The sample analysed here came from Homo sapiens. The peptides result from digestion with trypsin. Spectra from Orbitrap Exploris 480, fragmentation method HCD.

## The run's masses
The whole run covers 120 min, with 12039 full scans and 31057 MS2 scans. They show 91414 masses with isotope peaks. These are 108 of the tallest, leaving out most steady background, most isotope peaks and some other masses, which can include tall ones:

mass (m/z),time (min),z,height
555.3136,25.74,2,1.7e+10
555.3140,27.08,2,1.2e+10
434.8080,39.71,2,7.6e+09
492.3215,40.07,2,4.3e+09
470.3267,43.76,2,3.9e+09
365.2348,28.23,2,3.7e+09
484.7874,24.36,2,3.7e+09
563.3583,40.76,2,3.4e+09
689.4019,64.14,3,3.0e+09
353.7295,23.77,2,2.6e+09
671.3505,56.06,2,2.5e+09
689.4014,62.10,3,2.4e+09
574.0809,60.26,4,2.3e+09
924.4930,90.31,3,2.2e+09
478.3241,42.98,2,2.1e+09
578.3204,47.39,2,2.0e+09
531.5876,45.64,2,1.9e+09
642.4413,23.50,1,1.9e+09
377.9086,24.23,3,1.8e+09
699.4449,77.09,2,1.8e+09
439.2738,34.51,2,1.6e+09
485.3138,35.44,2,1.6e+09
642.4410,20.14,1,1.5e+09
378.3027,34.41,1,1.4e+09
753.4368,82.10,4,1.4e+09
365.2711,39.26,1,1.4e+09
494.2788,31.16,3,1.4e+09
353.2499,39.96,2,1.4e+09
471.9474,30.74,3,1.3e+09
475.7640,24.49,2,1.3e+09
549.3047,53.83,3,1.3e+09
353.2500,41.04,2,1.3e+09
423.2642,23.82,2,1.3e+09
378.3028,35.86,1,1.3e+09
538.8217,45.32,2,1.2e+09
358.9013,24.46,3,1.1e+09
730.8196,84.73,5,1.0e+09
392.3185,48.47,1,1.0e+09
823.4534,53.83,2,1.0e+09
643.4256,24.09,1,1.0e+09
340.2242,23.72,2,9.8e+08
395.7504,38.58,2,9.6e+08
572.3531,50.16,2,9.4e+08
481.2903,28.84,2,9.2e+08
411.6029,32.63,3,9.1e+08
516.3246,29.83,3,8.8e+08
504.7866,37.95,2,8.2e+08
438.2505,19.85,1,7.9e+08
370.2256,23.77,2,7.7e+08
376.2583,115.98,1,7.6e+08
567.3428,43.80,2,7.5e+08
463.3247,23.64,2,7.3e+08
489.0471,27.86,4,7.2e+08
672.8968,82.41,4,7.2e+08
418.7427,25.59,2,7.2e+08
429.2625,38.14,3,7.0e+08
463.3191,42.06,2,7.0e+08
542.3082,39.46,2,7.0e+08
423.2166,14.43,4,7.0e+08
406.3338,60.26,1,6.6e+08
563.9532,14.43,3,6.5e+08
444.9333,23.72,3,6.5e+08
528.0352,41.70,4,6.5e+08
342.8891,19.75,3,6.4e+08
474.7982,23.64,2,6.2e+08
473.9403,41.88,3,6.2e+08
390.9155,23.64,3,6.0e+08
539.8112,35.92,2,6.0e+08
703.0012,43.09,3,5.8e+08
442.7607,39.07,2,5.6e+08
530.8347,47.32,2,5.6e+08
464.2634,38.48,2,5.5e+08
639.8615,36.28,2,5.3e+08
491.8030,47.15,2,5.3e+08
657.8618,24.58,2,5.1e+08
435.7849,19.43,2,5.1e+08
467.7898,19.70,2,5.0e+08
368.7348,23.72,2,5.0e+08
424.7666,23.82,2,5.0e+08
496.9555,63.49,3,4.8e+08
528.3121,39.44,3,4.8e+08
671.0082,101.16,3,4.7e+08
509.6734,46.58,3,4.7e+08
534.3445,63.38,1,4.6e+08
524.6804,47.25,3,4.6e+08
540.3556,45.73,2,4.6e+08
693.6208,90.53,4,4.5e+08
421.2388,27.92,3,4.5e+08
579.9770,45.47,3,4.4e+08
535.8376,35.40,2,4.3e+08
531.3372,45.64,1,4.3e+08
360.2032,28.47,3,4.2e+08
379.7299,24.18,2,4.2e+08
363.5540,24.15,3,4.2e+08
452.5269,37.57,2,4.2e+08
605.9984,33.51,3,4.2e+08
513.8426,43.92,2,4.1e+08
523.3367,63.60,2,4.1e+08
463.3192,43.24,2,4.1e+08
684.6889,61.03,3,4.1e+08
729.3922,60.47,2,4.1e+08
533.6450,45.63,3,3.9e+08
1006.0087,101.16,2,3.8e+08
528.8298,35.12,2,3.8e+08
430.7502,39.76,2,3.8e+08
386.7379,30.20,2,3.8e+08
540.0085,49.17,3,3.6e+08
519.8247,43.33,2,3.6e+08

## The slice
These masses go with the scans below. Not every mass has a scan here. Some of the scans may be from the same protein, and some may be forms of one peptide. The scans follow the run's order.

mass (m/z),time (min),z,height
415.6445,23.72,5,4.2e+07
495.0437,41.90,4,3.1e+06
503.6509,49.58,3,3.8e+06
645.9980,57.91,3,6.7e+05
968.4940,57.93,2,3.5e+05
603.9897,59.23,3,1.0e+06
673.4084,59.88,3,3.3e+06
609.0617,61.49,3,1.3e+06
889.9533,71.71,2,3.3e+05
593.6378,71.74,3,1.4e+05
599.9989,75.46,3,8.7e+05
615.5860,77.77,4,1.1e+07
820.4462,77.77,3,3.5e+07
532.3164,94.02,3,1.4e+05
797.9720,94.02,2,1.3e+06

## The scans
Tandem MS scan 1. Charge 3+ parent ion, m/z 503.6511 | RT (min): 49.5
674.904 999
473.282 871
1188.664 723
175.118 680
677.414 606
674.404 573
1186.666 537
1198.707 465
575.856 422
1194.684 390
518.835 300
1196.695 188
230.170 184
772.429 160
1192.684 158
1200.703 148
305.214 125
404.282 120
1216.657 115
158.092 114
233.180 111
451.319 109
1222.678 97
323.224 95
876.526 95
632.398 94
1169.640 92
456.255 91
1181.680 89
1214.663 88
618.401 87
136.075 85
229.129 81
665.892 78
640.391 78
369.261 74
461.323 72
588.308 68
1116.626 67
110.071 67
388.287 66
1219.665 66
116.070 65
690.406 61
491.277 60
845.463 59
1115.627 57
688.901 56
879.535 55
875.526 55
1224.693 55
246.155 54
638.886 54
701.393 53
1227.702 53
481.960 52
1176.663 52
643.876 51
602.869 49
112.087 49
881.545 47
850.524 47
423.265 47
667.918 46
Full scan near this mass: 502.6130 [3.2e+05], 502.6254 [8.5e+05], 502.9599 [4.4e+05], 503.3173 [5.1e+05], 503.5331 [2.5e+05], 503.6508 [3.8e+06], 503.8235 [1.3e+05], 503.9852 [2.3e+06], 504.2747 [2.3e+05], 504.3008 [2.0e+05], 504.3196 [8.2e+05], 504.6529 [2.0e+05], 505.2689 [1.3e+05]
Top hit: (tmtpro)-K(tmtpro)ALDNLAR
Confidence: high
Source protein: Apolipoprotein L1 (APOL1, O14791)
Explained peaks: 473.282 y4+, 175.118 y1+, 575.856 b5++, 518.835 b4++, 772.429 y7+, 305.214 cleaved tag, 158.092 y1-NH3+, 632.398 b6++, 456.255 y4-NH3+, 229.129 y2-NH3+, 369.261 b1++, 461.323 b3++, 588.308 y5+, 246.155 y2+, 701.393 y6+, 112.087 Imm-R-NH3, 667.918 b7++

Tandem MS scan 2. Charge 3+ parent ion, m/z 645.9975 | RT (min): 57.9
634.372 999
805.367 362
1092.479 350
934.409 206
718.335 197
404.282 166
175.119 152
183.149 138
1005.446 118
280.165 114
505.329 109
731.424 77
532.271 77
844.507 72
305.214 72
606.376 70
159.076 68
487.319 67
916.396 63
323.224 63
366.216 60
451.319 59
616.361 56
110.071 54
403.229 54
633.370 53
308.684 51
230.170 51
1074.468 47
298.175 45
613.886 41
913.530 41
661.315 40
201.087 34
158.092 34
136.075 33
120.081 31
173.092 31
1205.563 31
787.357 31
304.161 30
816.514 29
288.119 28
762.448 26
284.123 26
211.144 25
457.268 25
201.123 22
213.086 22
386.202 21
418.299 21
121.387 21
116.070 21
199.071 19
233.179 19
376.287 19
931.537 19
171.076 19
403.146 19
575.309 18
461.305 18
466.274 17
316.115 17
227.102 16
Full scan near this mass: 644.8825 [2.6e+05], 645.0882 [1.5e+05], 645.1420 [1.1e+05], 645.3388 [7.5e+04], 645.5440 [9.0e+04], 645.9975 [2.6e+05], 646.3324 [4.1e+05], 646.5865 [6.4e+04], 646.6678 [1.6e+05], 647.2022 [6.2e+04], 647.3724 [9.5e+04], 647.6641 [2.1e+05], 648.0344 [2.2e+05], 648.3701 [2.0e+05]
Top hit: (tmtpro)-VTEPISAESGEQ(deam)VER
Confidence: high
Source protein: Apolipoprotein L1 (APOL1, O14791)
Explained peaks: 634.372 b3+, 805.367 y7+, 1092.479 y10+, 934.409 y8+, 718.335 y6+, 404.282 b1+, 175.119 y1+, 183.149 internal-PI-CO, 1005.446 y9+, 280.165 internal-PIS-H2O, 505.329 b2+, 731.424 b4+, 532.271 y4+, 844.507 b5+, 305.214 cleaved tag, 606.376 a3+, 159.076 internal-SA, 487.319 b2-H2O+, 916.396 y8-H2O+, 616.361 b3-H2O+, 403.229 y3+, 1074.468 y10-H2O+, 298.175 internal-PIS, 913.530 b6-H2O+, 661.315 y5+, 201.087 internal-AE, 158.092 y1-NH3+, 173.092 internal-AE-CO, 1205.563 y11+, 787.357 y7-H2O+, 304.161 y2+, 816.514 a5+, 288.119 internal-SAE, 211.144 internal-PI, 201.123 internal-IS, 386.202 y3-NH3+, 376.287 a1+, 931.537 b6+, 403.146 internal-ESGE, 316.115 internal-GEQ(deam), 227.102 internal-EP

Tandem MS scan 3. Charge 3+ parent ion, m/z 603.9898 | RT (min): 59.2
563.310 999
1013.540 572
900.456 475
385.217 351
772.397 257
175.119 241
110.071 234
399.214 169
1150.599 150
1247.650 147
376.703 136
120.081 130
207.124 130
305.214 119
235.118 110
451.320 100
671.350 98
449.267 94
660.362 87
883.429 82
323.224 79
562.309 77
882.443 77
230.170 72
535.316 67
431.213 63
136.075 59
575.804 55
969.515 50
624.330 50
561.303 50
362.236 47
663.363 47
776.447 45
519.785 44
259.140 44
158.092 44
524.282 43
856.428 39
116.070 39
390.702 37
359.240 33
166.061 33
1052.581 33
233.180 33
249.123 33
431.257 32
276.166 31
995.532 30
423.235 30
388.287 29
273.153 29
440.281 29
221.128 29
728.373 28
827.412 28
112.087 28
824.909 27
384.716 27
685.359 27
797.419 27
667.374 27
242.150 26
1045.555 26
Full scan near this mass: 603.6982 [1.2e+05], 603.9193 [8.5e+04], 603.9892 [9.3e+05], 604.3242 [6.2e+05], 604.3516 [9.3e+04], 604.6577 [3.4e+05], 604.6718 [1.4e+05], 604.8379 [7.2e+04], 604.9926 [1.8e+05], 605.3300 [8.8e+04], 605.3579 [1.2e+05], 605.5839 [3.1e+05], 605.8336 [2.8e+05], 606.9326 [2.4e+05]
Top hit: (tmtpro)-GSNPHLQTFTFTR
Confidence: high
Source protein: Extended synaptotagmin-1 (ESYT1, Q9BSJ8)
Explained peaks: 563.310 b3+, 1013.540 y8+, 900.456 y7+, 772.397 y6+, 175.119 y1+, 110.071 Imm-H, 399.214 b5++, 1150.599 y9+, 1247.650 y10+, 120.081 Imm-F, 207.124 internal-PH-CO, 305.214 cleaved tag, 235.118 internal-PH, 671.350 y5+, 449.267 b2+, 660.362 b4+, 883.429 y7-NH3+, 882.443 y7-H2O+, 535.316 a3+, 575.804 y9++, 624.330 y10++, 561.303 b8-H2O++, 362.236 b1+, 519.785 b7++, 259.140 y2-NH3+, 158.092 y1-NH3+, 524.282 y4+, 390.702 b5-NH3++, 249.123 internal-TF, 431.257 b2-H2O+, 276.166 y2+, 995.532 y8-H2O+, 423.235 y3+, 221.128 internal-TF-CO, 112.087 Imm-R-NH3, 685.359 b10-H2O++, 797.419 b5+, 242.150 internal-LQ

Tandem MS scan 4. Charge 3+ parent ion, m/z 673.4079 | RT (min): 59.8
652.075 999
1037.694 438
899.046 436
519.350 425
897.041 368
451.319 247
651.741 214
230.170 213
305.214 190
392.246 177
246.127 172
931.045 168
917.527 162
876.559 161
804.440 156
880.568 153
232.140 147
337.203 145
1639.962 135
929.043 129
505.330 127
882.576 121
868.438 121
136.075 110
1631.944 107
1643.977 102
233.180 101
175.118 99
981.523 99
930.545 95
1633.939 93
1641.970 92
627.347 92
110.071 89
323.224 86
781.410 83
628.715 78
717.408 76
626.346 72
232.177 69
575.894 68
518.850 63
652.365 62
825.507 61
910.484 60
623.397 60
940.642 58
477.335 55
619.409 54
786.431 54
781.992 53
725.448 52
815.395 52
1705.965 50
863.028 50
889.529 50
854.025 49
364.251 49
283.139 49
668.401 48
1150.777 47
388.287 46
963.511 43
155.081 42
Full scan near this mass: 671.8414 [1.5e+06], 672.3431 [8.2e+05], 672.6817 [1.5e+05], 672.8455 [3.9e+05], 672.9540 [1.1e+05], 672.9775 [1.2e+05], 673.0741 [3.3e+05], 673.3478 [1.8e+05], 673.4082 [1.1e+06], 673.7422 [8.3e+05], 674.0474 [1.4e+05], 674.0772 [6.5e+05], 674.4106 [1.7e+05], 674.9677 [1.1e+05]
Top hit: (tmtpro)-SLM(ox)ESLPGK(tmtpro)K(tmtpro)
Confidence: high
Source protein: Tumor necrosis factor receptor superfamily member 11B (TNFRSF11B, O00300)
Explained peaks: 652.075 precursor-CH4SO+++, 1037.694 y4+, 519.350 y4++, 451.319 y1+, 305.214 cleaved tag, 392.246 b1+, 917.527 b6-CH4SO+, 804.440 b5-CH4SO+, 505.330 b2+, 868.438 b5+, 981.523 b6+, 781.410 b4+, 717.408 b4-CH4SO+, 575.894 y5++, 652.365 b3+, 940.642 y3+, 477.335 a2+, 619.409 y6++, 364.251 a1+, 1150.777 y5+, 963.511 b6-H2O+

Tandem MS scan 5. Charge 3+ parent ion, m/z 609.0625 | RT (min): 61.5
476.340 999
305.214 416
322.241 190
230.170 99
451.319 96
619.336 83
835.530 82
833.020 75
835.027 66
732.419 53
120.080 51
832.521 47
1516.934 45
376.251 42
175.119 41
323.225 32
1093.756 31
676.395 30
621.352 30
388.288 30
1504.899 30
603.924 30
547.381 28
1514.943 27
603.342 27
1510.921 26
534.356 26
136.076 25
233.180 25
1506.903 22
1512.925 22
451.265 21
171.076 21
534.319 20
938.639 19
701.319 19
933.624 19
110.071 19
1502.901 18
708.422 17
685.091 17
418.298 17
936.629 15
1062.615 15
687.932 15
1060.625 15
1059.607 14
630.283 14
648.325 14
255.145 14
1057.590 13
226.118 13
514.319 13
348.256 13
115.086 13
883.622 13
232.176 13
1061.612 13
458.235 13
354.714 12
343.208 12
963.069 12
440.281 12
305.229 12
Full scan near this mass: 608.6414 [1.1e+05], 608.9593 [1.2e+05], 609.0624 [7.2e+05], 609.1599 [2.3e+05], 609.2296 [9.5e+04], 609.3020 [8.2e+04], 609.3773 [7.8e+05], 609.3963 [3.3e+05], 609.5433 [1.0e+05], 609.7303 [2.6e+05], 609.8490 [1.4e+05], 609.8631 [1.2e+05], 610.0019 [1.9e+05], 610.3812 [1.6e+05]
Top hit: (tmtpro)-AQDLPLK(tmtpro)K(tmtpro)
Confidence: fairly high
Source protein: Extended synaptotagmin-1 (ESYT1, Q9BSJ8)
Explained peaks: 305.214 cleaved tag, 451.319 y1+, 619.336 b3+, 732.419 b4+, 376.251 b1+, 1093.756 y4+, 603.924 y5++, 547.381 y4++, 687.932 b7++, 348.256 a1+, 883.622 y2+

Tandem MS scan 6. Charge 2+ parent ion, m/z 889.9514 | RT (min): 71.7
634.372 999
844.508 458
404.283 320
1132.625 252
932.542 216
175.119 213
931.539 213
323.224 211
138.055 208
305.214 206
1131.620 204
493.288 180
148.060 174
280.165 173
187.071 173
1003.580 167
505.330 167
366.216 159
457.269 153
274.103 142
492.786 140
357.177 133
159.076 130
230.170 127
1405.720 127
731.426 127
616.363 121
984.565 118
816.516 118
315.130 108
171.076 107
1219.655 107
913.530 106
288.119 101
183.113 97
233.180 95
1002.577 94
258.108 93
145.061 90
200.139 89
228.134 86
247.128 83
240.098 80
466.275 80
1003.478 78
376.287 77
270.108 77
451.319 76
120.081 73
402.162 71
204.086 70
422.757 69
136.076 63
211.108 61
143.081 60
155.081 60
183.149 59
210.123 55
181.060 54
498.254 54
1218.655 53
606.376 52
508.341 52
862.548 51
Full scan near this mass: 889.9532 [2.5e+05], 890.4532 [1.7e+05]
Relative to scan 2, the neutral mass is about 157.08 Da lighter. The peaks in common include that scan's b1+, b2+, b3+, b4+, b5+ and b6+.
Top hit: (tmtpro)-VTEPISAESGEQVE
Confidence: high
Source protein: Apolipoprotein L1 (APOL1, O14791)
Explained peaks: 634.372 b3+, 844.508 b5+, 404.283 b1+, 1132.625 b8+ isotope, 932.542 b6+ isotope, 931.539 b6+, 305.214 cleaved tag, 1131.620 b8+, 148.060 y1+, 505.330 b2+, 274.103 internal-ESG, 357.177 y3-H2O+, 731.426 b4+, 616.363 b3-H2O+, 984.565 b7-H2O+, 816.516 a5+, 315.130 internal-GEQ, 913.530 b6-H2O+, 288.119 internal-SAE, 1002.577 b7+, 247.128 y2+, 376.287 a1+, 270.108 internal-SAE-H2O, 402.162 internal-SGEQ, 498.254 internal-PISAE, 1218.655 b9+, 606.376 a3+

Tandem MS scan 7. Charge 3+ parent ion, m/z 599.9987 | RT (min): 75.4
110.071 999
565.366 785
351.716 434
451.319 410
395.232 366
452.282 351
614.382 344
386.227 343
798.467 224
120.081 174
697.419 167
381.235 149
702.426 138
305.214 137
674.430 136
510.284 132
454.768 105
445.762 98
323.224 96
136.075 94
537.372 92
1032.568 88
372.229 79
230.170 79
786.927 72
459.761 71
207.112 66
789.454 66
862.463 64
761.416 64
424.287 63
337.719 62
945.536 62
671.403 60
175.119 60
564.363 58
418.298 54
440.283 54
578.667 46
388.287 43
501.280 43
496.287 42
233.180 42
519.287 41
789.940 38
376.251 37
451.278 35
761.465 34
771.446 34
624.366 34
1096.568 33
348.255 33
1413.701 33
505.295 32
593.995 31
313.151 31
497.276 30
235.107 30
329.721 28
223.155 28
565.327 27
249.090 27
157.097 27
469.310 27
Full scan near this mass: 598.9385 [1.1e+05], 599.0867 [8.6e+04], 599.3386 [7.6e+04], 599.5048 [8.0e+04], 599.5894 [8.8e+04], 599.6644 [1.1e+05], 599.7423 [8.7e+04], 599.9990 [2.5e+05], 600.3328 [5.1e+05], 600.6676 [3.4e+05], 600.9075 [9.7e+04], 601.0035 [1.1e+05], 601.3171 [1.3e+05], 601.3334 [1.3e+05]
Top hit: (tmtpro)-FLHSFTM(ox)YK(tmtpro)
Confidence: high
Source protein: Tumor necrosis factor receptor superfamily member 11B (TNFRSF11B, O00300)
Explained peaks: 110.071 Imm-H, 565.366 b2+, 351.716 b3++, 451.319 y1+, 395.232 b4++, 452.282 b1+, 614.382 y2+, 386.227 b4-H2O++, 798.467 y4-CH4SO+, 120.081 Imm-F, 697.419 y3-CH4SO+, 702.426 b3+, 305.214 cleaved tag, 674.430 a3+, 510.284 b6-H2O++, 136.075 Imm-Y, 537.372 a2+, 1032.568 y6-CH4SO+, 459.761 b5-H2O++, 207.112 internal-SF-CO, 789.454 b4+, 862.463 y4+, 761.416 y3+, 424.287 a1+, 945.536 y5-CH4SO+, 578.667 precursor-CH4SO+++, 519.287 b6++, 761.465 a4+, 771.446 b4-H2O+, 1096.568 y6+, 593.995 precursor-H2O+++, 235.107 internal-SF, 249.090 internal-TM(ox)

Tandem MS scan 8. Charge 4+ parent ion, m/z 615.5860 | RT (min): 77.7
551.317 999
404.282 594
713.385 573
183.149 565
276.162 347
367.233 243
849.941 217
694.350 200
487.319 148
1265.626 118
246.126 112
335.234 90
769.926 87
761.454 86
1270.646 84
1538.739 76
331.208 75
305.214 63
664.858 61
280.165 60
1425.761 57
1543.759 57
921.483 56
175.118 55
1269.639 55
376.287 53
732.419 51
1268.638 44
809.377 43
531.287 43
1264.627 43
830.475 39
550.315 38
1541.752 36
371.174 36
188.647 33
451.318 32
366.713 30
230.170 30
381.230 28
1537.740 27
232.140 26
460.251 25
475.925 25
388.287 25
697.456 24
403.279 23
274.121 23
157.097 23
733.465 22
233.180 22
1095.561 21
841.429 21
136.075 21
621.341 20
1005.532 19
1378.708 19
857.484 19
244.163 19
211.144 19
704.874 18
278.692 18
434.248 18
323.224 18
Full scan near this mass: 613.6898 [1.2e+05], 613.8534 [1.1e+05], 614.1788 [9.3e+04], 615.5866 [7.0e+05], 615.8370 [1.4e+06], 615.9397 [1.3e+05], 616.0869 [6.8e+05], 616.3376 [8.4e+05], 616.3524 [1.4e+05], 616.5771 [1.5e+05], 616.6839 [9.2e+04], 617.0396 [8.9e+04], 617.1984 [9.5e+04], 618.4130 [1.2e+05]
Top hit: (tmtpro)-VM(ox)PIC(cam)LPSK(tmtpro)DYAEVGR
Confidence: high
Source protein: Haptoglobin (HP, P00738)
Explained peaks: 551.317 b2+, 404.282 b1+, 713.385 y10++, 183.149 internal-PI-CO, 849.941 y12++, 694.350 y6+, 487.319 b2-CH4SO+, 246.126 internal-IC(cam)-CO, 769.926 y11++, 761.454 b4+, 331.208 y3+, 305.214 cleaved tag, 664.858 y9++, 1425.761 y10+, 921.483 b5+, 175.118 y1+, 376.287 a1+, 732.419 internal-PSK(tmtpro)D, 809.377 y7+, 531.287 y5+, 371.174 internal-PIC(cam), 232.140 y2+, 460.251 y4+, 475.925 y10+++, 697.456 b4-CH4SO+, 274.121 internal-IC(cam), 157.097 internal-VG, 841.429 y12-NH3++, 136.075 Imm-Y, 621.341 y8++, 857.484 b5-CH4SO+, 211.144 internal-PI, 704.874 y10-NH3++

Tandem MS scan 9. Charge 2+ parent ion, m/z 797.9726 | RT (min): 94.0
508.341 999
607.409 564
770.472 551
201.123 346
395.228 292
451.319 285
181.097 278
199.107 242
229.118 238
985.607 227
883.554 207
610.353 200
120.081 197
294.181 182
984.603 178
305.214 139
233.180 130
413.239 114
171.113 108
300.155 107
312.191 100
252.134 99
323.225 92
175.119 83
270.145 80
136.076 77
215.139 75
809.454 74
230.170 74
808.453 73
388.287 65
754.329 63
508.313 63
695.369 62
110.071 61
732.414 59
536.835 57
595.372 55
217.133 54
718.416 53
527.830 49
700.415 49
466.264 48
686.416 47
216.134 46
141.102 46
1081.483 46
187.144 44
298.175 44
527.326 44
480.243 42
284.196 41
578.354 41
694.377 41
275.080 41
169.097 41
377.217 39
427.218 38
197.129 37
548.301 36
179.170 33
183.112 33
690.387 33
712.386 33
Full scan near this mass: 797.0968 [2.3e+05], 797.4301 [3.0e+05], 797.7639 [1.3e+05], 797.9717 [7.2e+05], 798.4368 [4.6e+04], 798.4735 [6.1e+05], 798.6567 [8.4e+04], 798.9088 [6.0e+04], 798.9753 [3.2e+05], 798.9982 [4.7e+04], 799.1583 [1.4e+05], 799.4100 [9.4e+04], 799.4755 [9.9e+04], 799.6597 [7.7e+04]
Top hit: DIAPTLTLYVGK(tmtpro)
Confidence: high
Source protein: Haptoglobin (HP, P00738) (or a close relative)
Explained peaks: 508.341 y2+, 607.409 y3+, 770.472 y4+, 201.123 a2+, 451.319 y1+, 181.097 internal-PT-H2O, 199.107 internal-PT, 229.118 b2+, 883.554 y5+, 294.181 internal-PTL-H2O, 984.603 y6+, 305.214 cleaved tag, 413.239 internal-PTLT, 171.113 internal-PT-CO, 300.155 b3+, 312.191 internal-PTL, 252.134 internal-APT-H2O, 270.145 internal-APT, 136.076 Imm-Y, 215.139 internal-TL, 141.102 internal-AP-CO, 187.144 internal-TL-CO, 480.243 b5-H2O+, 694.377 b7-H2O+, 169.097 internal-AP, 197.129 internal-TL-H2O, 712.386 b7+

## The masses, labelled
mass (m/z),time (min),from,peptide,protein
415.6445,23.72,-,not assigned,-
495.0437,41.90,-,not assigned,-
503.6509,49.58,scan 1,(tmtpro)-K(tmtpro)ALDNLAR,APOL1
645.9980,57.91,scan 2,(tmtpro)-VTEPISAESGEQ(deam)VER,APOL1
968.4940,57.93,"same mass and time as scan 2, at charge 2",(tmtpro)-VTEPISAESGEQ(deam)VER,APOL1
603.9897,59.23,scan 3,(tmtpro)-GSNPHLQTFTFTR,ESYT1
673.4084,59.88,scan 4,(tmtpro)-SLM(ox)ESLPGK(tmtpro)K(tmtpro),TNFRSF11B
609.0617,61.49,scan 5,(tmtpro)-AQDLPLK(tmtpro)K(tmtpro),ESYT1
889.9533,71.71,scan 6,(tmtpro)-VTEPISAESGEQVE,APOL1
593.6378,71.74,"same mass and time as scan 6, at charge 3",(tmtpro)-VTEPISAESGEQVE,APOL1
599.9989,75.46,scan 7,(tmtpro)-FLHSFTM(ox)YK(tmtpro),TNFRSF11B
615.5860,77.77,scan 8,(tmtpro)-VM(ox)PIC(cam)LPSK(tmtpro)DYAEVGR,HP
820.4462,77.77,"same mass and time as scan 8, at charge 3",(tmtpro)-VM(ox)PIC(cam)LPSK(tmtpro)DYAEVGR,HP
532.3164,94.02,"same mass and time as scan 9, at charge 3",DIAPTLTLYVGK(tmtpro),HP (or a close relative)
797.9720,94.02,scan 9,DIAPTLTLYVGK(tmtpro),HP (or a close relative)

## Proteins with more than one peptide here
- Scans 1, 2 and 6: 3 peptides of Apolipoprotein L1 (APOL1, O14791). These scans cover residues 113-120 and 306-320 of its 398 residues.
- Scans 3 and 5: 2 peptides of Extended synaptotagmin-1 (ESYT1, Q9BSJ8). These scans cover residues 171-183 and 487-494 of its 1104 residues.
- Scans 4 and 7: 2 peptides of Tumor necrosis factor receptor superfamily member 11B (TNFRSF11B, O00300). These scans cover residues 297-306 and 371-379 of its 401 residues.
- Scans 8 and 9: 2 peptides of Haptoglobin (HP, P00738). These scans cover residues 216-227 and 262-277 of its 406 residues. 1 of the peptides could also come from a close relative.